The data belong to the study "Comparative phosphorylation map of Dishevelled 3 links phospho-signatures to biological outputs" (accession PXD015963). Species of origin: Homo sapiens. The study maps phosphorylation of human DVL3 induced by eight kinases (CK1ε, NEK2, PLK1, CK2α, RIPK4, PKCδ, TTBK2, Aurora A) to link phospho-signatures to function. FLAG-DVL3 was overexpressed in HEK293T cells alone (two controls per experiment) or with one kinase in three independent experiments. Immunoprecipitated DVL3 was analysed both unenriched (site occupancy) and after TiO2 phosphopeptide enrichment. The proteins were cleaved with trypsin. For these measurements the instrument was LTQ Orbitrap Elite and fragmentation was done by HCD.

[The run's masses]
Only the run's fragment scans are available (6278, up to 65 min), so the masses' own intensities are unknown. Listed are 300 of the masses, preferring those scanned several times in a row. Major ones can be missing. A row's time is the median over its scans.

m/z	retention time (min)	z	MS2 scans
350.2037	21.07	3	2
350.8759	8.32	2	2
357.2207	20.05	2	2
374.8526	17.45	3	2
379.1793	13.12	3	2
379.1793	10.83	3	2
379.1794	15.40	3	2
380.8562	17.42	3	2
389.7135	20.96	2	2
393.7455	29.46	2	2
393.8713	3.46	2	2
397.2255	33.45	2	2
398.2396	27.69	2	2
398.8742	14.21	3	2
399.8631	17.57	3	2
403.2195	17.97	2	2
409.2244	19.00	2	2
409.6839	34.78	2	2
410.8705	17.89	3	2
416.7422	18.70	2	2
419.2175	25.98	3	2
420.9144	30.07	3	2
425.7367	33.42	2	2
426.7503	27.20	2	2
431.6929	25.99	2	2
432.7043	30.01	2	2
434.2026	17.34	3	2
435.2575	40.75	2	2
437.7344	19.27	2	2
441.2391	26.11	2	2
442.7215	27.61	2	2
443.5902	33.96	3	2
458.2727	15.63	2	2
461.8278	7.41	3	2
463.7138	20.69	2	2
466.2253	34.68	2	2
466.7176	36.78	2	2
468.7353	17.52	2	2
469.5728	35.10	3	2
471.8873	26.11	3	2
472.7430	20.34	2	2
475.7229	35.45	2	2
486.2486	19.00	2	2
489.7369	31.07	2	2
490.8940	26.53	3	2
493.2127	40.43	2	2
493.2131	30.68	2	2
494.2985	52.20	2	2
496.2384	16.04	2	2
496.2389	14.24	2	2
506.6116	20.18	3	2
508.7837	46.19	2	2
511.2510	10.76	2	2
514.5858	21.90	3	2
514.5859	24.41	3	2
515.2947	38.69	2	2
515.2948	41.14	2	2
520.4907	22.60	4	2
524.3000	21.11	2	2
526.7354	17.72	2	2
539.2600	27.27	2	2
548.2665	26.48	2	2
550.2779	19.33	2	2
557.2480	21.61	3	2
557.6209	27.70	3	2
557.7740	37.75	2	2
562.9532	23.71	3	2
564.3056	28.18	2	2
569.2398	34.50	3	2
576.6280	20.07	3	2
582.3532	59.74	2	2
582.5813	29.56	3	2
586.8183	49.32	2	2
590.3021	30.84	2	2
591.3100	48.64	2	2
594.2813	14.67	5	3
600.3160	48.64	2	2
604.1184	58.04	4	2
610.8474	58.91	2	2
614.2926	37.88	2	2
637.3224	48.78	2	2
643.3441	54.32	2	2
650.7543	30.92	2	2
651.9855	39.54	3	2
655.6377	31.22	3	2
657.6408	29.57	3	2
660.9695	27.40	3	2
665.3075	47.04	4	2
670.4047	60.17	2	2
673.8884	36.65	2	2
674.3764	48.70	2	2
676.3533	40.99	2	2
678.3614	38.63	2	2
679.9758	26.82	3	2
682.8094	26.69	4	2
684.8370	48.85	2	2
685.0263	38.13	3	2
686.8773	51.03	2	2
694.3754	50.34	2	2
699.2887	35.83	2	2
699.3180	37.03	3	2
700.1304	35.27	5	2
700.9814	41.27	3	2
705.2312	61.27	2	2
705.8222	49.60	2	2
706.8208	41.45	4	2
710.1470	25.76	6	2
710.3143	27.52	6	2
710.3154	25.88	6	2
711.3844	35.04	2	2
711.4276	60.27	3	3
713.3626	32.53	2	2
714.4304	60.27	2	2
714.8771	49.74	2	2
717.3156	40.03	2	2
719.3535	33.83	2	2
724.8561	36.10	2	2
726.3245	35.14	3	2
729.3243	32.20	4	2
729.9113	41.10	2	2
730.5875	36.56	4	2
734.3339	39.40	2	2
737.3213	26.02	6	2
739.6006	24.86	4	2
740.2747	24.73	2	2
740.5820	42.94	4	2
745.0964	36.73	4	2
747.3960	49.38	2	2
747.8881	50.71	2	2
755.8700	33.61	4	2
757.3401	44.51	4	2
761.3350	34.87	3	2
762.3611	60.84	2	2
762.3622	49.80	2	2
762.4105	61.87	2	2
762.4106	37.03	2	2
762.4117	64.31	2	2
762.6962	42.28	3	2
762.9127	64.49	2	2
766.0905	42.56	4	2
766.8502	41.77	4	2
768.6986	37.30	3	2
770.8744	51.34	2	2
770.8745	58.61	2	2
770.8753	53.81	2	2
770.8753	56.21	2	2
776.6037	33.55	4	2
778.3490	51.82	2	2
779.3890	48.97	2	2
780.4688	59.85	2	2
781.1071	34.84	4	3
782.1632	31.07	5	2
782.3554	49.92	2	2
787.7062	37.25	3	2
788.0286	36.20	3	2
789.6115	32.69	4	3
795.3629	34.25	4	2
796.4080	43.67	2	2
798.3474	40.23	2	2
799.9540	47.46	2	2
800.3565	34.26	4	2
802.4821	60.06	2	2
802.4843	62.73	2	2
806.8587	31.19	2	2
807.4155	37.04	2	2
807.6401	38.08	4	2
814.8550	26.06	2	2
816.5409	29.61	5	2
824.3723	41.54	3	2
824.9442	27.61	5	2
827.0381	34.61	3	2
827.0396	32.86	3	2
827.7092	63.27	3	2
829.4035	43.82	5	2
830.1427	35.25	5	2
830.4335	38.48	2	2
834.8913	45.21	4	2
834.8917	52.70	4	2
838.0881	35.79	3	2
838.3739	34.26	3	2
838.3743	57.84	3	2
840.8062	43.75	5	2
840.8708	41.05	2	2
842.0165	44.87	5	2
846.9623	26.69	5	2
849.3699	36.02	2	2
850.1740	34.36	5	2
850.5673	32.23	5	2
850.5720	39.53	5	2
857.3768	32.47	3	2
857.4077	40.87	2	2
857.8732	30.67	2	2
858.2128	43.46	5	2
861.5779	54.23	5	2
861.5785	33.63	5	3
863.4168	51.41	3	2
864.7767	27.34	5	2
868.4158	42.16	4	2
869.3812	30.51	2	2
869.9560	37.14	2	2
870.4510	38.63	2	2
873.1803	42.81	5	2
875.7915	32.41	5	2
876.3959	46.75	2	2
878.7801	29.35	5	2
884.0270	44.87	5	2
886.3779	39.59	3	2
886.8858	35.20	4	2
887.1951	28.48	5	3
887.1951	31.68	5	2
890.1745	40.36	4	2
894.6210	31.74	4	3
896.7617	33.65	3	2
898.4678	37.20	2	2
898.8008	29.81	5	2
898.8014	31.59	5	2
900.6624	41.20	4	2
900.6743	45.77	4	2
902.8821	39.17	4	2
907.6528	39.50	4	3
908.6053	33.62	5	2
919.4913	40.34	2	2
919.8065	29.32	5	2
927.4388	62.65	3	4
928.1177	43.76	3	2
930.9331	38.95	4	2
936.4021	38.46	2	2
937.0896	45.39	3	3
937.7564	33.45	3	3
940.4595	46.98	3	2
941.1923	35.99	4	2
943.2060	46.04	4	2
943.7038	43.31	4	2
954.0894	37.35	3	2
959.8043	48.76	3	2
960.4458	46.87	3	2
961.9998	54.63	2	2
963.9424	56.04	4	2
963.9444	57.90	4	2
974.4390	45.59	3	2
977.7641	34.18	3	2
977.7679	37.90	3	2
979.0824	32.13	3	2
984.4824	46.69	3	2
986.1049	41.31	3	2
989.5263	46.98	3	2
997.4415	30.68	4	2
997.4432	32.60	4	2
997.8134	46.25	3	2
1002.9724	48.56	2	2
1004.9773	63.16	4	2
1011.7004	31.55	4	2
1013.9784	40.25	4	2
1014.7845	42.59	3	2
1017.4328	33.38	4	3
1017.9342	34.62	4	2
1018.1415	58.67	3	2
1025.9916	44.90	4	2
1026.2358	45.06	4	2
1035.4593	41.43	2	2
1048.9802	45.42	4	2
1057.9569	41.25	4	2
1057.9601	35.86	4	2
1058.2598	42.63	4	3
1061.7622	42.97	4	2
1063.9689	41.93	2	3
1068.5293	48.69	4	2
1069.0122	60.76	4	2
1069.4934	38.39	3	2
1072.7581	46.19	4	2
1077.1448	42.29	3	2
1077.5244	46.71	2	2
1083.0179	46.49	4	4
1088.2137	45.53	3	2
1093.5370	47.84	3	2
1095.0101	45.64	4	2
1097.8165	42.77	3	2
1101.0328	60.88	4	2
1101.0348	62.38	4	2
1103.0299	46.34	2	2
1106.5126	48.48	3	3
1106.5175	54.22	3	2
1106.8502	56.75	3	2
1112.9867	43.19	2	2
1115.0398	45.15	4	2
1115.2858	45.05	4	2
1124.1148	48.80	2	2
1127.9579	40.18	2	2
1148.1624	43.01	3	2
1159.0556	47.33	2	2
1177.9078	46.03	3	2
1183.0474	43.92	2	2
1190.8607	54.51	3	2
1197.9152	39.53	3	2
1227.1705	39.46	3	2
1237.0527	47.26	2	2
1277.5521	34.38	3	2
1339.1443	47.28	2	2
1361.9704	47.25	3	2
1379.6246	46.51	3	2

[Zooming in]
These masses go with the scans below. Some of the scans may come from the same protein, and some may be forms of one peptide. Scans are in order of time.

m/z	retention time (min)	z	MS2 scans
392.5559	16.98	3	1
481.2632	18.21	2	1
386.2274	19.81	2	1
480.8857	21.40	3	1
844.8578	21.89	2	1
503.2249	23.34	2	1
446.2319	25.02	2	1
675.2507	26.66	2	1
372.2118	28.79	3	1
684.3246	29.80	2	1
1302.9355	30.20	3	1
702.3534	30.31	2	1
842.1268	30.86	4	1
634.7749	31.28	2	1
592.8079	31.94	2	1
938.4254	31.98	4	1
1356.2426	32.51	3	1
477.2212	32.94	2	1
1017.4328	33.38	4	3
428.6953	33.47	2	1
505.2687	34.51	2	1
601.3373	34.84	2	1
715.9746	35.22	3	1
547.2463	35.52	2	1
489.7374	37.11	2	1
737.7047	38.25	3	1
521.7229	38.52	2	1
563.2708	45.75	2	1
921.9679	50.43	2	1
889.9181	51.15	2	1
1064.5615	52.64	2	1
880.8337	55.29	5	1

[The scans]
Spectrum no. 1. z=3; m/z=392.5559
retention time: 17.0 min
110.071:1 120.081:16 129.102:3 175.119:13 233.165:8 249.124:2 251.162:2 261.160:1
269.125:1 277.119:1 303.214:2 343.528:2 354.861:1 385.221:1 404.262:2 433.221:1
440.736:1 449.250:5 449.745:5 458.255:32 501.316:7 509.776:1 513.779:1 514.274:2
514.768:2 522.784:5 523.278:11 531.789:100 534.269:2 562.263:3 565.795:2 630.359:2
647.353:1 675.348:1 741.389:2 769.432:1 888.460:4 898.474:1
Marked peaks: 120.08: Imm-F; 175.12: y1; 233.17: a2; 249.12: int(FE-CO); 251.16: y4++; 261.16: b2; 277.12: int(FE); 303.21: y2; 354.86: y8+++; 385.22: y6-NH3++; 404.26: y3; 433.22: int(FER); 449.25: y7-H2O++; 449.75: y7-NH3++; 458.26: y7++; 501.32: y4; 522.78: y8-H2O++; 523.28: y8-NH3++; 531.79: y8++; 562.26: int(FERE); 630.36: y5; 647.35: a5; 675.35: b5; 769.43: y6-NH3; 898.47: y7-NH3
Best match: LFEREPTKR, 99%
From: Protein kinase C delta type (PRKCD, Q05655)

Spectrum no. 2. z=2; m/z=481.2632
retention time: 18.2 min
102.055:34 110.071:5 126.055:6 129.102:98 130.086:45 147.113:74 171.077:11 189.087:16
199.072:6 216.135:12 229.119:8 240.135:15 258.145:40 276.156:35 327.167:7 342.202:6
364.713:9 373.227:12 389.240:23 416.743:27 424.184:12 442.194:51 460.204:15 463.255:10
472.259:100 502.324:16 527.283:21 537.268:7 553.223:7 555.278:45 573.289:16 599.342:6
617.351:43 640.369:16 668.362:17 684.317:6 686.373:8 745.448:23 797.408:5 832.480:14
Marked peaks: 102.06: a1; 129.10: y1-H2O; 130.09: y1-NH3; 147.11: y1; 189.09: a2; 199.07: b2-H2O; 216.14: int(SK); 229.12: int(DI); 258.15: y2-H2O; 276.16: y2; 327.17: b3-H2O; 342.20: int(DIL); 364.71: y6-NH3++; 373.23: y6++; 389.24: y3; 416.74: y7++; 442.19: b4-H2O; 460.20: b4; 472.26: prec-H2O++; 502.32: y4; 555.28: b5-H2O; 573.29: b5; 599.34: y5-H2O; 617.35: y5; 668.36: b6-H2O; 686.37: b6; 745.45: y6; 797.41: b7-H2O; 832.48: y7
Best match: ESKDILEK, 99%
From: Protein kinase C delta type (PRKCD, Q05655)

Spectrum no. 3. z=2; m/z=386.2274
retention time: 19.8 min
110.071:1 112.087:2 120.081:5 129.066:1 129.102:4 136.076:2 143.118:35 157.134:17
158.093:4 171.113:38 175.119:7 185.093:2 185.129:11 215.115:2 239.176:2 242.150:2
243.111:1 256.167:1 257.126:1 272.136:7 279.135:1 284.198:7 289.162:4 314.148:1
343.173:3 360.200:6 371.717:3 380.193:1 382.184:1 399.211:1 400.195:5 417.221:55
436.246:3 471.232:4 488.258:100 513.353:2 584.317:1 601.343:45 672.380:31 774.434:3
Marked peaks: 112.09: Imm-R-NH3; 143.12: a2; 157.13: int(LA-CO); 158.09: y1-NH3; 171.11: b2; 175.12: y1; 185.13: int(LA); 215.12: int(NQ-CO); 243.11: int(NQ); 284.20: b3; 314.15: int(ANQ); 399.21: y3-H2O; 400.20: y3-NH3; 417.22: y3; 471.23: y4-NH3; 488.26: y4; 584.32: y5-NH3; 601.34: y5
Best match: GLLANQR, 75% / GLLAQNR, 20%
These differ by one swap of neighbours.
From: Syndetin (VPS50, Q96JG6), if the peptide is right

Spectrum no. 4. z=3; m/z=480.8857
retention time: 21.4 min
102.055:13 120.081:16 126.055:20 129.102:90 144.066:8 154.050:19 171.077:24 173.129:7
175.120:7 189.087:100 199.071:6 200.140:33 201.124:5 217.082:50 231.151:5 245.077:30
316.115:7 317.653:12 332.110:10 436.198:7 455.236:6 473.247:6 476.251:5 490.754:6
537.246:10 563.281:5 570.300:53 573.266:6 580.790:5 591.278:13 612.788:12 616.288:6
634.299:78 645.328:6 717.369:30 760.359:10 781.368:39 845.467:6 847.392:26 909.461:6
Marked peaks: 102.06: Imm-E; 120.08: Imm-F; 175.12: y1; 189.09: a2; 199.07: b2-H2O; 200.14: int(AK); 217.08: b2; 245.08: int(ED); 316.12: int(DEA); 317.65: y5++; 332.11: b3; 436.20: y3; 455.24: y7++; 473.25: y4-CH4SO; 476.25: int(EAKF); 490.75: y8++; 537.25: y4; 570.30: y5-CH4SO; 580.79: y10-CH4SO++; 612.79: y10++; 616.29: y5-H2O; 634.30: y5; 717.37: y6-CH4SO; 781.37: y6; 845.47: y7-CH4SO; 909.46: y7
Best match: SEDEAKFPTM[Oxidation]NR, 99%
From: Protein kinase C delta type (PRKCD, Q05655)

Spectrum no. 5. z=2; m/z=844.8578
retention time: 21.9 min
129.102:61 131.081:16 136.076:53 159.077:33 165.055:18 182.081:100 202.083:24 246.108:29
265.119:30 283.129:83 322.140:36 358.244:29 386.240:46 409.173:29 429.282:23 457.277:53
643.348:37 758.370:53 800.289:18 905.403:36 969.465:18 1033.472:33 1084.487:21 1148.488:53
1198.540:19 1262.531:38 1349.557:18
Marked peaks: 131.08: int(TG-CO); 136.08: Imm-Y; 159.08: int(TG); 182.08: y1; 202.08: int(NS); 246.11: int(SGT); 265.12: y2-H2O; 283.13: y2; 322.14: y3-H2O; 358.24: a4; 386.24: b4; 409.17: y4-H2O; 429.28: a5; 457.28: b5; 643.35: b7; 758.37: b8; 905.40: b9; 969.47: b10-CH4SO; 1033.47: b10; 1084.49: b11-CH4SO; 1148.49: b11; 1198.54: b12-CH4SO; 1262.53: b12; 1349.56: b13
Best match: KTGVAGEDM[Oxidation]QDNSGTY, 99%
From: Protein kinase C delta type (PRKCD, Q05655)

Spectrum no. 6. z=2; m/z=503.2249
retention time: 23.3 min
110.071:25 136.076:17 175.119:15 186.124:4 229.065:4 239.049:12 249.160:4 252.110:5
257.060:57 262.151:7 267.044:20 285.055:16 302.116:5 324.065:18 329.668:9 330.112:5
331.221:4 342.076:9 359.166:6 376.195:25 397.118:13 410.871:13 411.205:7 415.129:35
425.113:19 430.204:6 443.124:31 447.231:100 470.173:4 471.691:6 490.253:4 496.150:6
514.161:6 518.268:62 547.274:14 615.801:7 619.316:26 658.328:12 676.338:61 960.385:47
Marked peaks: 175.12: y1; 262.15: y2; 302.12: a2; 329.67: y7-H2O++; 330.11: b2; 359.17: y3-NH3; 376.20: y3; 430.20: y4-NH3; 447.23: y4; 470.17: b4-H2O; 518.27: y5; 619.32: y6; 658.33: y7-H2O; 676.34: y7
Best match: C[+125.0477]TGTAANSR, 90%
From: Protein kinase C delta type (PRKCD, Q05655)

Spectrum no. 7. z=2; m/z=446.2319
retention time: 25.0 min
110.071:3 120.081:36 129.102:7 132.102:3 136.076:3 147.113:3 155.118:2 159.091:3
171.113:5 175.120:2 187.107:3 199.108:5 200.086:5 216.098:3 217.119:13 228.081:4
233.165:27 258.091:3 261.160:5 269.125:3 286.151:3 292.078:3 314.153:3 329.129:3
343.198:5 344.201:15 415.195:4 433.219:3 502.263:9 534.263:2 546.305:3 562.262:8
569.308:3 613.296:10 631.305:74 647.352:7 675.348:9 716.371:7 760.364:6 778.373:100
Against scan 1, the neutral mass is about 284.20 Da lighter. Recurring here: that scan's b2 and b5. Shifted by that mass: that scan's y4 to 217.12 (y2 here).
Marked peaks: 120.08: Imm-F; 199.11: y2-H2O; 217.12: y2; 233.17: a2; 261.16: b2; 286.15: int(ER); 415.20: int(ERE); 433.22: int(FER); 502.26: y4; 546.31: b4; 562.26: int(FERE); 613.30: y5-H2O; 631.31: y5; 647.35: a5; 675.35: b5; 760.36: y6-H2O; 778.37: y6
Best match: LFEREPT, 99%
From: Protein kinase C delta type (PRKCD, Q05655)

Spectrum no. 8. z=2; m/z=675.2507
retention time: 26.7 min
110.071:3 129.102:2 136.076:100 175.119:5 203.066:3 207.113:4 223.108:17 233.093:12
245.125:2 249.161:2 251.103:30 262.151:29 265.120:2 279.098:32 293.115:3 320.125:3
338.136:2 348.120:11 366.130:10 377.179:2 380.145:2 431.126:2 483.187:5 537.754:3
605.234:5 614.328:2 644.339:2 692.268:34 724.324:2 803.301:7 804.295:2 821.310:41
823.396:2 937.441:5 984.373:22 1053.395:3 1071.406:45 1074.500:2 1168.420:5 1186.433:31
Marked peaks: 136.08: Imm-Y; 175.12: y1; 203.07: int(DS); 245.13: y2-NH3; 251.10: a2; 262.15: y2; 265.12: int(YE-CO); 279.10: b2; 293.12: int(YE); 338.14: a3; 348.12: b3-H2O; 366.13: b3; 377.18: y3; 380.15: int(SYE); 431.13: int(SC[+125.0477]D); 605.23: y4; 692.27: y5; 803.30: y6-H2O; 821.31: y6; 984.37: y7; 1053.40: y8-H2O; 1071.41: y8; 1168.42: y9-H2O; 1186.43: y9
Best match: YDSYESC[+125.0477]DSR, 90%
From: A-kinase anchor protein 8-like (AKAP8L, Q9ULX6)

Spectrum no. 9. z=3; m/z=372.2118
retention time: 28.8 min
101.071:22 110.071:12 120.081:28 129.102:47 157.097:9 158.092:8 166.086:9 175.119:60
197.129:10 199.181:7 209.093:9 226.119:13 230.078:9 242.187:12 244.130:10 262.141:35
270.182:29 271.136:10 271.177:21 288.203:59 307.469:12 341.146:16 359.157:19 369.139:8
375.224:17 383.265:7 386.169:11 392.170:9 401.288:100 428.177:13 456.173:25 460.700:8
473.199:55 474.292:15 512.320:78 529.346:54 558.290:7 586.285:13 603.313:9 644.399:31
Marked peaks: 101.07: Imm-Q; 158.09: y1-NH3; 175.12: y1; 226.12: b2-H2O; 230.08: int(DN); 244.13: b2; 271.18: y2-NH3; 288.20: y2; 341.15: b3-H2O; 359.16: b3; 401.29: y3; 456.17: b4-NH3; 473.20: b4; 512.32: y4-NH3; 529.35: y4; 558.29: a5; 586.29: b5
Best match: DKDNLQILR, 99%
From: N-alpha-acetyltransferase 15, NatA auxiliary subunit (NAA15, Q9BXJ9) (or a close relative)

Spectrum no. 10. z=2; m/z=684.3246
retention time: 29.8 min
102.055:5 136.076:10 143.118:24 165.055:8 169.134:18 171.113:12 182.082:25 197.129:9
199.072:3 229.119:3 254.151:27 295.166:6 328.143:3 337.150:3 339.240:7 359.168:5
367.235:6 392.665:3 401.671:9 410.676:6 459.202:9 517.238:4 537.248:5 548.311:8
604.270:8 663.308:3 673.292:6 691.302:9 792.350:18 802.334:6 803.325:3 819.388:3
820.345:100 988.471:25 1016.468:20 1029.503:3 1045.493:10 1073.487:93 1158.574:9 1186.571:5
Marked peaks: 102.06: Imm-E; 136.08: Imm-Y; 143.12: int(GI-CO); 169.13: int(PV-CO); 171.11: int(GI); 182.08: y1; 197.13: int(PV); 254.15: int(PVG); 295.17: y2; 337.15: b7-H2O++; 359.17: b3; 367.24: int(PVGI); 401.67: b8-H2O++; 410.68: b8++; 459.20: b9++; 517.24: b5; 537.25: b11++; 548.31: y5; 604.27: b6; 663.31: a7; 673.29: b7-H2O; 691.30: b7; 792.35: a8; 802.33: b8-H2O; 803.33: b8-NH3; 820.35: b8; 988.47: a10; 1016.47: b10; 1045.49: a11; 1073.49: b11; 1158.57: a12; 1186.57: b12
Best match: RSDSASSEPVGIY, 99%
From: Protein kinase C delta type (PRKCD, Q05655)

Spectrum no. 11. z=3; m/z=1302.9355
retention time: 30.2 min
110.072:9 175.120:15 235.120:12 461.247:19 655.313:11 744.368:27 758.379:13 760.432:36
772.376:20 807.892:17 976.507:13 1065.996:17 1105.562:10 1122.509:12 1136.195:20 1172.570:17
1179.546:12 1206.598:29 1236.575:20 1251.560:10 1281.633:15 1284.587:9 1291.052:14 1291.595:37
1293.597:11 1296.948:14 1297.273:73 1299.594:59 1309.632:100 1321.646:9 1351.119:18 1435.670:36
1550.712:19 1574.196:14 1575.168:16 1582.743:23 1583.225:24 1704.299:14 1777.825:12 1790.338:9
Marked peaks: 110.07: Imm-H; 175.12: y1; 235.12: int(HP); 461.25: y4; 655.31: b13++; 744.37: b8; 760.43: y7; 772.38: b15++; 807.89: b16++; 976.51: y9; 1105.56: y10; 1122.51: b23++; 1172.57: b12; 1206.60: y11; 1236.58: b25++; 1281.63: a13; 1284.59: b26-H2O++; 1293.60: b26++; 1296.95: prec-H2O+++; 1297.27: prec-NH3+++; 1299.59: y25++; 1309.63: b13; 1321.65: y12; 1351.12: b27++; 1435.67: y13; 1550.71: y14; 1574.20: b31++; 1777.83: y16
Best match: TGGIGDSRPPSFHPHAGGGSQENLDNDTETDSLVSAQR, 90%
From: Segment polarity protein dishevelled homolog DVL-3 (DVL3, Q92997)

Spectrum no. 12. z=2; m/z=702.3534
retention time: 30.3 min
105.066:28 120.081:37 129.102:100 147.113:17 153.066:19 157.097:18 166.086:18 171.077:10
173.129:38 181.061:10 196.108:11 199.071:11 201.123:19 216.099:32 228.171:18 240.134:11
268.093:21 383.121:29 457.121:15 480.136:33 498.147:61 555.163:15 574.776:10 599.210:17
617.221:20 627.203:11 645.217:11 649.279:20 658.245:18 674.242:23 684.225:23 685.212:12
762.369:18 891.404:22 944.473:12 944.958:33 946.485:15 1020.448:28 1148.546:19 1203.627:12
Marked peaks: 129.10: a2; 147.11: y1; 157.10: b2; 201.12: y2-NH3; 228.17: a3; 574.78: y10++; 649.28: y6; 762.37: y7; 891.40: y8; 1020.45: y9; 1148.55: y10
Best match: GVVKEEISDDNAK, 99%
From: Segment polarity protein dishevelled homolog DVL-3 (DVL3, Q92997)

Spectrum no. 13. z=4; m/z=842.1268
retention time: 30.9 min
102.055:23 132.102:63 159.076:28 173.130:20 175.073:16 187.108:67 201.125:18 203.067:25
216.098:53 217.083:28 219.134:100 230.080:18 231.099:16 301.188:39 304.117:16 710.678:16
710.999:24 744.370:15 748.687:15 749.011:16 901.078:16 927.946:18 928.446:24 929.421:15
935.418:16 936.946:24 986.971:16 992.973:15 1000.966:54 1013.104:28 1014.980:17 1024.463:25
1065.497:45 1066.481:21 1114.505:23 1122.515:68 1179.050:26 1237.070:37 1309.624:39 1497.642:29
Compared with scan 11, the neutral mass is about 541.31 Da lighter. Recurring here: that scan's b8, b13 and b23++.
Marked peaks: 102.06: Imm-E; 132.10: y1; 159.08: b2; 175.07: int(DS-CO); 201.13: y2-H2O; 203.07: int(DS); 216.10: b3; 217.08: int(DT); 219.13: y2; 230.08: int(DN); 231.10: int(TE); 304.12: int(TDS); 744.37: b8; 748.69: b23+++; 901.08: b27+++; 927.95: b20-H2O++; 928.45: b20-H2O++ isotope; 936.95: b20++; 1000.97: b21++; 1013.10: y29+++; 1065.50: b22++; 1122.52: b23++; 1179.05: b24++; 1309.62: b13
Best match: TGGIGDSRPPSFHPHAGGGSQENLDNDTETDSL, 90%
From: Segment polarity protein dishevelled homolog DVL-3 (DVL3, Q92997)

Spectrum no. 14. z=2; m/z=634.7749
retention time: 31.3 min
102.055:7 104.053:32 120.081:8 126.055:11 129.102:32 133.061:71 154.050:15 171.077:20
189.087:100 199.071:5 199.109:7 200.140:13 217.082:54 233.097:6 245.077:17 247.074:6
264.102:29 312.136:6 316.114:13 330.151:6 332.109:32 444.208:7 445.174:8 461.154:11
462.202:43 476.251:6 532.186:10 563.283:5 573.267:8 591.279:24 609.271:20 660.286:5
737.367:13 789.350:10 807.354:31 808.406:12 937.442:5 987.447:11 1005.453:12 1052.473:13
Relative to scan 4, the neutral mass is about 172.10 Da lighter. The peaks in common include that scan's b2 and b3. Moved by the same mass: scan 4's y3 to 264.10 (y2 here), y5 to 462.20 (y4 here), y6 to 609.27 (y5 here), y7 to 737.37 (y6 here).
Marked peaks: 102.06: Imm-E; 104.05: Imm-M; 120.08: Imm-F; 133.06: y1; 189.09: a2; 199.07: b2-H2O; 199.11: int(PT); 200.14: int(AK); 217.08: b2; 233.10: int(TM); 245.08: int(ED); 247.07: y2-NH3; 264.10: y2; 312.14: int(PTM-H2O); 316.11: int(DEA); 330.15: int(PTM); 332.11: b3; 444.21: int(DEAK); 445.17: y4-NH3; 461.15: b4; 462.20: y4; 476.25: int(EAKF); 532.19: b5; 609.27: y5; 660.29: b6; 737.37: y6; 789.35: b7-H2O; 807.35: b7; 808.41: y7; 937.44: y8; 987.45: b9-H2O; 1005.45: b9; 1052.47: y9
Best match: SEDEAKFPTMN, 99%
From: Protein kinase C delta type (PRKCD, Q05655)

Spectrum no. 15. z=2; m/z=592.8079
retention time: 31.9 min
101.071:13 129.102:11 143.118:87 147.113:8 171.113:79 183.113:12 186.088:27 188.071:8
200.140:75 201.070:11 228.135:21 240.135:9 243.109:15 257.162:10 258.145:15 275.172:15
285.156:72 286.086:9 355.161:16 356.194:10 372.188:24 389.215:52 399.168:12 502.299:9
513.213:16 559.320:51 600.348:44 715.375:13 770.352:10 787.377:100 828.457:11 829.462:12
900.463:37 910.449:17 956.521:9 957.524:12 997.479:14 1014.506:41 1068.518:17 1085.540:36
Marked peaks: 101.07: Imm-Q; 129.10: y1-H2O; 143.12: a2; 147.11: y1; 171.11: b2; 186.09: int(AN); 200.14: int(NL-CO); 228.14: int(NL); 243.11: int(NQ); 257.16: a3; 258.15: y2-NH3; 275.17: y2; 285.16: b3; 286.09: int(C[+125.0477]G); 356.19: int(INQ); 372.19: y3-NH3; 389.22: y3; 399.17: int(LC[+125.0477]G); 502.30: y4; 513.21: int(NLC[+125.0477]G); 559.32: y5; 770.35: y6-NH3; 787.38: y6; 900.46: y7; 910.45: b8; 997.48: y8-NH3; 1014.51: y8; 1068.52: y9-NH3; 1085.54: y9
Best match: VANLC[+125.0477]GINQK, 90%
From: Protein kinase C delta type (PRKCD, Q05655) (or a close relative)

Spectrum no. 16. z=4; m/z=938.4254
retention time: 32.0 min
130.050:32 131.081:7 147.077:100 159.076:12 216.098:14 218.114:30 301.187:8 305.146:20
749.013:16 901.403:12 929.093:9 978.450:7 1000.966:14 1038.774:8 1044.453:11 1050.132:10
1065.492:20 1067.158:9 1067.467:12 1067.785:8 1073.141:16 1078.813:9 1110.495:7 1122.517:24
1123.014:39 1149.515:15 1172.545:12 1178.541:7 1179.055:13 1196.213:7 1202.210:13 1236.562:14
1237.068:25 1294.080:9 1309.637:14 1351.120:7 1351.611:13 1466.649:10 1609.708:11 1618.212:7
Compared with scan 11, this peptide measures about 156.11 Da lighter. The peaks in common include that scan's b13, b23++, b25++ and b27++.
Marked peaks: 130.05: y1-NH3; 131.08: a2; 147.08: y1; 159.08: b2; 216.10: b3; 218.11: y2; 305.15: y3; 1000.97: b21++; 1065.49: b22++; 1078.81: b32+++; 1122.52: b23++; 1123.01: b23++ isotope; 1149.52: b34+++; 1178.54: b35+++; 1179.06: b24++; 1202.21: b36+++; 1236.56: b25++; 1237.07: b25++ isotope; 1309.64: b13; 1351.12: b27++; 1351.61: b27++ isotope
Best match: TGGIGDSRPPSFHPHAGGGSQENLDNDTETDSLVSAQ, 90%
From: Segment polarity protein dishevelled homolog DVL-3 (DVL3, Q92997)

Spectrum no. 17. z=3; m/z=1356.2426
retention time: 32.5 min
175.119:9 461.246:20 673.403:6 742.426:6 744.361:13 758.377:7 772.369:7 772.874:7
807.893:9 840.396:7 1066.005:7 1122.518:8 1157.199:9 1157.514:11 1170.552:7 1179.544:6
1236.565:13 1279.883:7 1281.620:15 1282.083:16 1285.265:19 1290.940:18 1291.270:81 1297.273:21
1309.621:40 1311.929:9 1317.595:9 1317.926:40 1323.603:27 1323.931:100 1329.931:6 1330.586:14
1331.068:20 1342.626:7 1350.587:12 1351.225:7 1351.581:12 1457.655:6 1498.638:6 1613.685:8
Against scan 11, the neutral mass is about 159.92 Da heavier. Recurring here: scan 11's b8, b13, b15++, b16++, b23++, b25++, y1 and y4.
Marked peaks: 175.12: y1; 461.25: y4; 673.40: y6; 742.43: y7-H3PO4; 744.36: b8; 772.37: b15++; 772.87: b15++ isotope; 807.89: b16++; 840.40: y7; 1122.52: b23++; 1170.55: b24-NH3++; 1236.57: b25++; 1309.62: b13
Best match: TGGIGDSRPPSFHPHAGGGSQENLDNDT[Phospho]ETDS[Phospho]LVSAQR, 50% / TGGIGDSRPPSFHPHAGGGSQENLDNDTET[Phospho]DS[Phospho]LVSAQR, 35%
The doubt is over which residue is modified.
From: Segment polarity protein dishevelled homolog DVL-3 (DVL3, Q92997)

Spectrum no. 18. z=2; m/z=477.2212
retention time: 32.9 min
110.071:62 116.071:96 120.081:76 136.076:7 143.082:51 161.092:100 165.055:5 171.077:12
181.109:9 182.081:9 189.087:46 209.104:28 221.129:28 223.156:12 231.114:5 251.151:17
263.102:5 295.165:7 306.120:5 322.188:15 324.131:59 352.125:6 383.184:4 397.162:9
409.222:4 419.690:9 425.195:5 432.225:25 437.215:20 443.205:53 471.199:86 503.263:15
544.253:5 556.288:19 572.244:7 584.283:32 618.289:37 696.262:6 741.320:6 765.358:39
Marked peaks: 110.07: Imm-H; 120.08: Imm-F; 136.08: Imm-Y; 161.09: a2; 171.08: b2-H2O; 181.11: int(AH-CO); 182.08: y1; 189.09: b2; 209.10: int(AH); 223.16: int(HI-CO); 251.15: int(HI); 263.10: int(FD); 295.17: y2; 322.19: int(AHI); 324.13: int(DAH); 383.18: y6++; 432.23: y3; 437.22: int(DAHI); 471.20: int(FDAH); 503.26: y4; 618.29: y5; 765.36: y6
Best match: STFDAHIY, 99%
From: Protein kinase C delta type (PRKCD, Q05655)

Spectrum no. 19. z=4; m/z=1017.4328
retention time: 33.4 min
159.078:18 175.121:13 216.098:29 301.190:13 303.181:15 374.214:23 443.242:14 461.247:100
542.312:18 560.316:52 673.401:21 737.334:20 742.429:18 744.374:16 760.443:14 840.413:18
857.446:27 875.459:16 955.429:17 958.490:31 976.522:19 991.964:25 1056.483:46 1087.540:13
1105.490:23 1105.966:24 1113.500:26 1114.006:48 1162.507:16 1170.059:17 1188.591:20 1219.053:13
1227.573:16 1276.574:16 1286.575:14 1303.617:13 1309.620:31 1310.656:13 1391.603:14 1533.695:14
Marked peaks: 159.08: b2; 175.12: y1; 216.10: b3; 303.18: y2; 374.21: y3; 443.24: y4-H2O; 461.25: y4; 542.31: y5-H2O; 560.32: y5; 673.40: y6; 737.33: b22+++; 742.43: y7-H3PO4; 744.37: b8; 840.41: y7; 857.45: y8-H3PO4; 955.43: y8; 958.49: y9-H3PO4; 991.96: b21-H3PO4++; 1056.48: y9; 1087.54: y10-H3PO4; 1105.49: b22++; 1113.50: b23-H3PO4++; 1114.01: b23-H3PO4++ isotope; 1162.51: b23++; 1170.06: b24-H3PO4++; 1188.59: y11-H3PO4; 1219.05: b24++; 1227.57: b25-H3PO4++; 1276.57: b25++; 1286.58: y11; 1303.62: y12-H3PO4; 1309.62: b13
Best match: TGGIGDSRPPSFHPHAGGGS[Phospho]QENLDNDTETDS[Phospho]LVSAQR, 35% / TGGIGDSRPPSFHPHAGGGS[Phospho]QENLDNDT[Phospho]ETDSLVSAQR, 15% / TGGIGDSRPPSFHPHAGGGS[Phospho]QENLDNDTET[Phospho]DSLVSAQR, 15% / TGGIGDSRPPS[Phospho]FHPHAGGGSQENLDNDTETDS[Phospho]LVSAQR, 10%
The doubt is over which residue is modified.
From: Segment polarity protein dishevelled homolog DVL-3 (DVL3, Q92997), if the peptide is right

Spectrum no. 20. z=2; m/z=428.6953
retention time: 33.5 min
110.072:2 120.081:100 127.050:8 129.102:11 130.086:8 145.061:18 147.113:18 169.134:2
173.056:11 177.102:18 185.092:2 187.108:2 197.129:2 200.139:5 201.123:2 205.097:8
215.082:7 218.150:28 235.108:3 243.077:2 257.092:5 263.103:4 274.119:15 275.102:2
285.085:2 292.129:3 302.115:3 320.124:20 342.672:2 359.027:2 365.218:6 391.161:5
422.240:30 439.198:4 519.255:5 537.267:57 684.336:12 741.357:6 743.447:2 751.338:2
Marked peaks: 120.08: Imm-F; 129.10: y1-H2O; 130.09: y1-NH3; 145.06: a2; 147.11: y1; 173.06: b2; 177.10: int(GF-CO); 200.14: y2-H2O; 201.12: y2-NH3; 205.10: int(GF); 218.15: y2; 235.11: int(FD-CO); 263.10: int(FD); 292.13: a3; 302.12: b3-H2O; 320.12: b3; 342.67: y6++; 365.22: y3; 391.16: int(DGFA); 422.24: y4; 519.26: y5-H2O; 537.27: y5; 684.34: y6; 741.36: y7
Best match: DGFDGFAK, 99%
From: ATP-dependent 6-phosphofructokinase, platelet type (PFKP, Q01813)

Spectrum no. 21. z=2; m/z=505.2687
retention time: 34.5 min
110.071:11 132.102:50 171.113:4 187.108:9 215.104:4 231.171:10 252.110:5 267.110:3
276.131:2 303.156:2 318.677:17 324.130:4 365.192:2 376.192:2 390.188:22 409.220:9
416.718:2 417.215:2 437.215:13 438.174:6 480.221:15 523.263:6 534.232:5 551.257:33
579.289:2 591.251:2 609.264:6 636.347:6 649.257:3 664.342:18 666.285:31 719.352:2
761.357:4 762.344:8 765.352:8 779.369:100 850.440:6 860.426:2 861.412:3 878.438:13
Marked peaks: 110.07: Imm-H; 132.10: y1; 171.11: b2; 187.11: int(DV-CO); 215.10: int(DV); 231.17: y2; 252.11: int(HN); 267.11: int(EH); 276.13: b5++; 324.13: int(GEH); 365.19: int(HNI); 390.19: b7++; 409.22: a4; 437.22: b4; 438.17: int(GEHN); 480.22: int(HNID); 523.26: a5; 534.23: b5-NH3; 551.26: b5; 636.35: a6; 664.34: b6; 761.36: b7-H2O; 762.34: b7-NH3; 779.37: b7; 850.44: a8; 860.43: b8-H2O; 861.41: b8-NH3; 878.44: b8
Best match: LGEHNIDVL, 99%
From: Trypsin (P00761, Sus scrofa), a common contaminant

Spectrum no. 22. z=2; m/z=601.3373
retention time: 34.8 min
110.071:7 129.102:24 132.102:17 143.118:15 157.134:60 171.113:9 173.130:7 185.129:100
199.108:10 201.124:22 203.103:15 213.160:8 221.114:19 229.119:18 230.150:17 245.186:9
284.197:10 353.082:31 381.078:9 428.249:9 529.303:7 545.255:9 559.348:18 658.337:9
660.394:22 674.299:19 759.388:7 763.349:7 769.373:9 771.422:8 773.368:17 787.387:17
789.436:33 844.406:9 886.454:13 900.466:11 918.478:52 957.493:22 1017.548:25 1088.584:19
Marked peaks: 132.10: y1; 143.12: int(AV-CO); 157.13: a2; 171.11: int(AV); 185.13: b2; 201.12: int(VE-CO); 229.12: int(VE); 230.15: int(TK); 245.19: y2; 284.20: b3; 428.25: int(KGEL); 559.35: y5; 660.39: y6; 771.42: b7; 789.44: y7; 900.47: y8-H2O; 918.48: y8; 957.49: b9; 1017.55: y9; 1088.58: y10
Best match: LAVEETKGELL, 99%
From: N-alpha-acetyltransferase 15, NatA auxiliary subunit (NAA15, Q9BXJ9)

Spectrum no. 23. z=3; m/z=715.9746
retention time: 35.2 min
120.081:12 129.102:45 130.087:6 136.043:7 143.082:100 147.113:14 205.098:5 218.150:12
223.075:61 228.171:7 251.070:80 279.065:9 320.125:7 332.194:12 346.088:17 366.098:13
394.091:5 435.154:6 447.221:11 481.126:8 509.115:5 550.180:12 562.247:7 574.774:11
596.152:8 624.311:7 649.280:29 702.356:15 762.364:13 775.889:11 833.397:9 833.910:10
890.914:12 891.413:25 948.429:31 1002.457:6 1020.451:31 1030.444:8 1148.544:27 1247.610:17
Against scan 12, the neutral mass is about 742.21 Da heavier. The peaks in common include that scan's y1, y6, y7, y8, y9, y10 and y10++.
Marked peaks: 120.08: Imm-F; 129.10: y1-H2O; 130.09: y1-NH3; 147.11: y1; 205.10: int(FG); 218.15: y2; 223.08: a2; 228.17: int(VK); 251.07: b2; 279.07: int(M[Dioxidation]D); 320.13: int(DFG); 332.19: y3; 346.09: int(DDD); 366.10: b3; 394.09: int(M[Dioxidation]DD); 435.15: int(DDFG); 447.22: y4; 481.13: b4; 509.12: int(M[Dioxidation]DDD); 562.25: y5; 574.77: y10++; 596.15: b5; 624.31: y11++; 649.28: y6; 702.36: y13++; 762.36: y7; 775.89: y14++; 833.40: y15++; 890.91: y16++; 891.41: y8; 948.43: y17++; 1020.45: y9; 1148.54: y10; 1247.61: y11
Best match: SM[Dioxidation]DDDFGVVKEEISDDNAK, 90%
From: Segment polarity protein dishevelled homolog DVL-3 (DVL3, Q92997)

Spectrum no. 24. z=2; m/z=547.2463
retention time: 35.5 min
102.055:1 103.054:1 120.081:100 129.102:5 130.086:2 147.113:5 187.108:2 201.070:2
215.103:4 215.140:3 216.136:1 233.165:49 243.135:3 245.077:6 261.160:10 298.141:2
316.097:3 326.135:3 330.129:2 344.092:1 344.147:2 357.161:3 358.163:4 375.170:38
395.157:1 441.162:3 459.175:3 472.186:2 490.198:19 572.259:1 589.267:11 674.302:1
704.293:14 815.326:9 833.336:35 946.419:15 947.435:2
Marked peaks: 102.06: Imm-E; 120.08: Imm-F; 129.10: y1-H2O; 130.09: y1-NH3; 147.11: y1; 187.11: int(DV-CO); 215.10: int(DV); 215.14: int(LE-CO); 233.17: a2; 243.14: int(LE); 245.08: int(ED); 261.16: b2; 316.10: int(DC[+125.0477]-CO); 326.14: int(EDV-H2O); 330.13: int(DVD); 344.09: int(DC[+125.0477]); 344.15: int(EDV); 357.16: y2-H2O; 358.16: int(LED); 375.17: y2; 459.18: int(EDVD); 472.19: y3-H2O; 490.20: y3; 589.27: y4; 704.29: y5; 815.33: y6-H2O; 833.34: y6; 946.42: y7
Best match: FLEDVDC[+125.0477]K, 90%
From: Protein kinase C delta type (PRKCD, Q05655)

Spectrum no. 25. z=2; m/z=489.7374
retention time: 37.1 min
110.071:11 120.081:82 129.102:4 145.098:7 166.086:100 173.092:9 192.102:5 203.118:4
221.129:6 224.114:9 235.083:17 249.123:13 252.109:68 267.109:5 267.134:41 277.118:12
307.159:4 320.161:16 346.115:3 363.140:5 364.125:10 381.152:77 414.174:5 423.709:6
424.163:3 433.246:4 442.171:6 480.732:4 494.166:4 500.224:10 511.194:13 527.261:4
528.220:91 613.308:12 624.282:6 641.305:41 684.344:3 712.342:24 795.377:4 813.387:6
Marked peaks: 110.07: Imm-H; 120.08: Imm-F; 145.10: int(AT-CO); 166.09: y1; 173.09: int(AT); 224.11: a2; 235.08: b2-NH3; 249.12: y2-H2O; 252.11: b2; 267.11: int(HE); 267.13: y2; 277.12: int(EF); 320.16: y3-H2O; 363.14: b3-H2O; 364.13: b3-NH3; 381.15: b3; 414.17: int(HEF); 423.71: y7-H2O++; 433.25: y4-H2O; 480.73: prec-H2O++; 500.22: a4; 511.19: b4-NH3; 527.26: int(HEFI); 528.22: b4; 613.31: a5; 624.28: b5-NH3; 641.31: b5; 684.34: a6; 712.34: b6; 795.38: b7-H2O; 813.39: b7
Best match: NHEFIATF, 99%
From: Protein kinase C delta type (PRKCD, Q05655)

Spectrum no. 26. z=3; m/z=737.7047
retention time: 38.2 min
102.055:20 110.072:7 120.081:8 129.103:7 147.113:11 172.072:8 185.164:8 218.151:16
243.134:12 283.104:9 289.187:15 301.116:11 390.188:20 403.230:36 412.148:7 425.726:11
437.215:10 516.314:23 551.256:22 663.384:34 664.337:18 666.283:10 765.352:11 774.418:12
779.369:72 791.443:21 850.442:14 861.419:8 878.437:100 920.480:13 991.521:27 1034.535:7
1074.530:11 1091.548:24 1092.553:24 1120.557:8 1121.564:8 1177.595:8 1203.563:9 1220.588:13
Against scan 21, this peptide measures about 1201.57 Da heavier. Recurring here: scan 21's b4, b5, b6, b7, b7++ and b8.
Marked peaks: 102.06: Imm-E; 110.07: Imm-H; 120.08: Imm-F; 129.10: y1-H2O; 147.11: y1; 172.07: int(GN); 218.15: y2; 243.13: int(LE); 283.10: int(EGN-H2O); 289.19: y3; 301.12: int(EGN); 390.19: b7++; 403.23: y4; 437.22: b4; 516.31: y5; 551.26: b5; 663.38: y6; 664.34: b6; 774.42: y7-NH3; 779.37: b7; 791.44: y7; 850.44: a8; 861.42: b8-NH3; 878.44: b8; 920.48: y8; 991.52: b9; 1034.54: y9; 1074.53: y10-NH3; 1091.55: y10; 1092.55: y10 isotope; 1120.56: b10; 1121.56: b10 isotope; 1177.60: b11; 1203.56: y11-NH3; 1220.59: y11
Best match: LGEHNIDVLEGNEQFINAAK, 99%
From: Trypsin (P00761, Sus scrofa), a common contaminant

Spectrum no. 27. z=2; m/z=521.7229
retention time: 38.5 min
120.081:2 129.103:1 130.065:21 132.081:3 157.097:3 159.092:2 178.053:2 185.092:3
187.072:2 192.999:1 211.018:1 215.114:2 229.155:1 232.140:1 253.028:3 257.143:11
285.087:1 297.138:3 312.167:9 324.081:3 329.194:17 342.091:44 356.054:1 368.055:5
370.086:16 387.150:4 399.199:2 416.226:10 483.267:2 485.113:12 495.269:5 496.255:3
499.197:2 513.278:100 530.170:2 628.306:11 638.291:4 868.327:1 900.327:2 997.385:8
Marked peaks: 157.10: int(PS-CO); 159.09: Imm-W; 185.09: int(PS); 215.11: y2-NH3; 232.14: y2; 257.14: y5++; 312.17: y3-NH3; 329.19: y3; 387.15: a2; 399.20: y4-NH3; 416.23: y4; 495.27: y5-H2O; 496.26: y5-NH3; 513.28: y5; 530.17: b3; 628.31: y6
Best match: C[+125.0477]WDPSPRG, 90%
From: Segment polarity protein dishevelled homolog DVL-3 (DVL3, Q92997)

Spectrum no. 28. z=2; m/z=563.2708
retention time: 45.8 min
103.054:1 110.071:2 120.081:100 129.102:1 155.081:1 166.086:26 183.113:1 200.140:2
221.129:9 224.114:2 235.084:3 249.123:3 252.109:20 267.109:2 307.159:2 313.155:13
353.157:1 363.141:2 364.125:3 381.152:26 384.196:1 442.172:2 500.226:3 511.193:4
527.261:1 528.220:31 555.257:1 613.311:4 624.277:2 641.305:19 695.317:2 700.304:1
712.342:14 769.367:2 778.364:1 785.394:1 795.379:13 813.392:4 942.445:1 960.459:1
Compared with scan 25, this peptide measures about 147.07 Da heavier. Recurring here: scan 25's b2, b3, b4, b5, b6, b7 and y1.
Marked peaks: 110.07: Imm-H; 120.08: Imm-F; 166.09: y1; 221.13: int(TF-CO); 224.11: a2; 235.08: b2-NH3; 249.12: int(TF); 252.11: b2; 267.11: int(HE); 313.16: y2; 353.16: a3; 363.14: b3-H2O; 364.13: b3-NH3; 381.15: b3; 500.23: a4; 511.19: b4-NH3; 527.26: int(HEFI); 528.22: b4; 613.31: a5; 624.28: b5-NH3; 641.31: b5; 695.32: b6-NH3; 712.34: b6; 785.39: a7; 795.38: b7-H2O; 813.39: b7; 942.45: b8-H2O; 960.46: b8
Best match: NHEFIATFF, 99%
From: Protein kinase C delta type (PRKCD, Q05655)

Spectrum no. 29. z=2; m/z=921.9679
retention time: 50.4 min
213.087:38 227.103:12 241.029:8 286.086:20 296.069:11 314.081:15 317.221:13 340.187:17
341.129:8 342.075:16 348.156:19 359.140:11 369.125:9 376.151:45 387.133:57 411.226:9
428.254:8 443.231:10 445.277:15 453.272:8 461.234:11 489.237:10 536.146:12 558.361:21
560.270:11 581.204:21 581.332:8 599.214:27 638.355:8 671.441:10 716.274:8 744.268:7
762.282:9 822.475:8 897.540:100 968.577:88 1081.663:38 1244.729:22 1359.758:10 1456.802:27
Marked peaks: 213.09: int(PD); 227.10: int(PE); 286.09: b2; 317.22: y3; 340.19: int(PEI); 359.14: a3; 369.13: b3-H2O; 376.15: int(PDY); 387.13: b3; 411.23: int(IAPE); 428.25: y4-NH3; 445.28: y4; 453.27: int(PEIL); 489.24: int(PDYI); 558.36: y5; 560.27: int(PDYIA); 581.20: b5-H2O; 581.33: int(PEILQ); 599.21: b5; 638.36: int(PEILQG); 671.44: y6; 744.27: b6-H2O; 762.28: b6; 897.54: y8; 968.58: y9; 1081.66: y10; 1244.73: y11; 1359.76: y12; 1456.80: y13
Best match: C[+125.0477]GTPDYIAPEILQGLK, 90%
From: Protein kinase C delta type (PRKCD, Q05655)

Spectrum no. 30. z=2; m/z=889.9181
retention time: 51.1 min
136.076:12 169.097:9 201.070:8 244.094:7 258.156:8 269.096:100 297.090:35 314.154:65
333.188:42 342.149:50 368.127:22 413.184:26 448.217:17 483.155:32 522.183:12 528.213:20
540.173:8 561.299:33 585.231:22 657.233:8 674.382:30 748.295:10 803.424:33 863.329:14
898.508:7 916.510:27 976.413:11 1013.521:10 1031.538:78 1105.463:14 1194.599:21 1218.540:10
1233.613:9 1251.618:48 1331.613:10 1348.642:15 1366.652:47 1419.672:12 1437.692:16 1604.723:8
Marked peaks: 136.08: Imm-Y; 201.07: a1; 244.09: int(ADG); 258.16: y2-H2O; 314.15: a2; 333.19: y3; 342.15: b2; 413.18: b3; 448.22: y4; 528.21: b4; 561.30: y5; 585.23: b5; 674.38: y6; 748.30: b6; 803.42: y7; 863.33: b7; 898.51: y8-H2O; 916.51: y8; 976.41: b8; 1013.52: y9-H2O; 1031.54: y9; 1105.46: b9; 1194.60: y10; 1218.54: b10; 1233.61: y11-H2O; 1251.62: y11; 1331.61: b11; 1348.64: y12-H2O; 1366.65: y12; 1419.67: y13-H2O; 1437.69: y13; 1604.72: b14
Best match: C[+125.0477]LADGYDLEILDGTR, 90%
From: Double-stranded RNA-specific adenosine deaminase (ADAR, P55265)

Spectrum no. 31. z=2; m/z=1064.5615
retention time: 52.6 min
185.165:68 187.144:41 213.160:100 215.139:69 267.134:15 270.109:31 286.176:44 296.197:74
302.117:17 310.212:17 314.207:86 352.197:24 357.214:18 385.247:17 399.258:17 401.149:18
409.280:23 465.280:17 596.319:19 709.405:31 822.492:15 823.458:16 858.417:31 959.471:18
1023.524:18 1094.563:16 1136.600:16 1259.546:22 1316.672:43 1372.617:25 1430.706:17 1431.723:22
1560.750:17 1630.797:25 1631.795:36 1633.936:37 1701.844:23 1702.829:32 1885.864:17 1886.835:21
Marked peaks: 185.17: a2; 187.14: int(LT-CO); 213.16: b2; 215.14: int(LT); 267.13: y2; 286.18: int(TLA); 296.20: b3-H2O; 314.21: b3; 352.20: int(LTH); 357.21: int(TLAA); 399.26: int(LTLA); 409.28: b4-H2O; 465.28: int(LTHL); 596.32: int(PFLTH); 709.41: int(PFLTHL); 858.42: y6; 959.47: y7; 1316.67: y10; 1430.71: y11; 1630.80: y13; 1631.80: y13 isotope; 1633.94: b15; 1701.84: y14
Best match: VLTLAAENPFLTHLIC[+125.0477]TF, 90%
From: Protein kinase C delta type (PRKCD, Q05655)

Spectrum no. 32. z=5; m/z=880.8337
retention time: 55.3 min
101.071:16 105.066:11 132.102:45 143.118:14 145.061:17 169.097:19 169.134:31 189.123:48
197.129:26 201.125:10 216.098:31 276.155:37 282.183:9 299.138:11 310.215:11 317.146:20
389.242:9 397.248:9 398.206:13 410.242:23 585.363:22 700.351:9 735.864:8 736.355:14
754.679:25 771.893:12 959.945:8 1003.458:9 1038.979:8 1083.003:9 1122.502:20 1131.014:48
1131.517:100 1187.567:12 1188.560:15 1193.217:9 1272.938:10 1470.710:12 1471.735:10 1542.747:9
Marked peaks: -
Best match: unidentified

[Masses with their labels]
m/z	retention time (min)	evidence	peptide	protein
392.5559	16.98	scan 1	LFEREPTKR	PRKCD
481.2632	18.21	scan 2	ESKDILEK	PRKCD
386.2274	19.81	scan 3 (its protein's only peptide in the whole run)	GLLANQR (uncertain)	VPS50, if the peptide is right (rests on one peptide)
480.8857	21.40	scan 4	SEDEAKFPTM[Oxidation]NR	PRKCD
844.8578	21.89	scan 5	KTGVAGEDM[Oxidation]QDNSGTY	PRKCD
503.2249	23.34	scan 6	C[+125.0477]TGTAANSR	PRKCD
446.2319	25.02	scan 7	LFEREPT	PRKCD
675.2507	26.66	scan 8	YDSYESC[+125.0477]DSR	AKAP8L
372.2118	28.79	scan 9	DKDNLQILR	NAA15 (or a close relative)
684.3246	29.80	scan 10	RSDSASSEPVGIY	PRKCD
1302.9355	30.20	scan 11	TGGIGDSRPPSFHPHAGGGSQENLDNDTETDSLVSAQR	DVL3
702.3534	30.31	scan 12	GVVKEEISDDNAK	DVL3
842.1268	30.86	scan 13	TGGIGDSRPPSFHPHAGGGSQENLDNDTETDSL	DVL3
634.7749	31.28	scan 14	SEDEAKFPTMN	PRKCD
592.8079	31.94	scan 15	VANLC[+125.0477]GINQK	PRKCD (or a close relative)
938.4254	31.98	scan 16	TGGIGDSRPPSFHPHAGGGSQENLDNDTETDSLVSAQ	DVL3
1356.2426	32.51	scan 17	TGGIGDSRPPSFHPHAGGGSQENLDNDT[Phospho]ETDS[Phospho]LVSAQR (site uncertain)	DVL3
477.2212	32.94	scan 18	STFDAHIY	PRKCD
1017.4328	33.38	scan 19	TGGIGDSRPPSFHPHAGGGS[Phospho]QENLDNDTETDS[Phospho]LVSAQR (only a guess)	DVL3, if the peptide is right
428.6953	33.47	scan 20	DGFDGFAK	PFKP
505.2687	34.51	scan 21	LGEHNIDVL	Trypsin (P00761) of Sus scrofa, a contaminant
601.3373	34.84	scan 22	LAVEETKGELL	NAA15
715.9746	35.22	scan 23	SM[Dioxidation]DDDFGVVKEEISDDNAK	DVL3
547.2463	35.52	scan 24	FLEDVDC[+125.0477]K	PRKCD
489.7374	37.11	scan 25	NHEFIATF	PRKCD
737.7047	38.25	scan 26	LGEHNIDVLEGNEQFINAAK	Trypsin (P00761) of Sus scrofa, a contaminant
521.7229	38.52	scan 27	C[+125.0477]WDPSPRG	DVL3
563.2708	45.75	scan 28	NHEFIATFF	PRKCD
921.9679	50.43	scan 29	C[+125.0477]GTPDYIAPEILQGLK	PRKCD
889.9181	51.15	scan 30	C[+125.0477]LADGYDLEILDGTR	ADAR
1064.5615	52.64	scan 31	VLTLAAENPFLTHLIC[+125.0477]TF	PRKCD
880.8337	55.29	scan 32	unknown	-

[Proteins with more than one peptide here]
- Scans 1, 2, 4, 5, 6, 7, 10, 14, 15, 18, 24, 25, 28, 29 and 31: 15 peptides of Protein kinase C delta type (PRKCD, Q05655). These scans cover residues 57-64, 121-128, 133-144, 158-166, 208-216, 276-285, 301-313, 319-334, 400-417, 509-524 and 574-590 of its 676 residues. 1 of the peptides could also come from a close relative.
- Scans 9 and 22: 2 peptides of N-alpha-acetyltransferase 15, NatA auxiliary subunit (NAA15, Q9BXJ9). These scans cover residues 110-118 and 224-234 of its 866 residues. 1 of the peptides could also come from a close relative.
- Scans 11, 12, 13, 16, 17, 23 and 27: 6 peptides of Segment polarity protein dishevelled homolog DVL-3 (DVL3, Q92997). These scans cover residues 48-66, 106-143 and 336-343 of its 716 residues. Scan 19 may belong here too.
- Scans 21 and 26: 2 peptides of Trypsin (P00761, Sus scrofa), a common contaminant. These scans cover residues 58-77 of its 231 residues.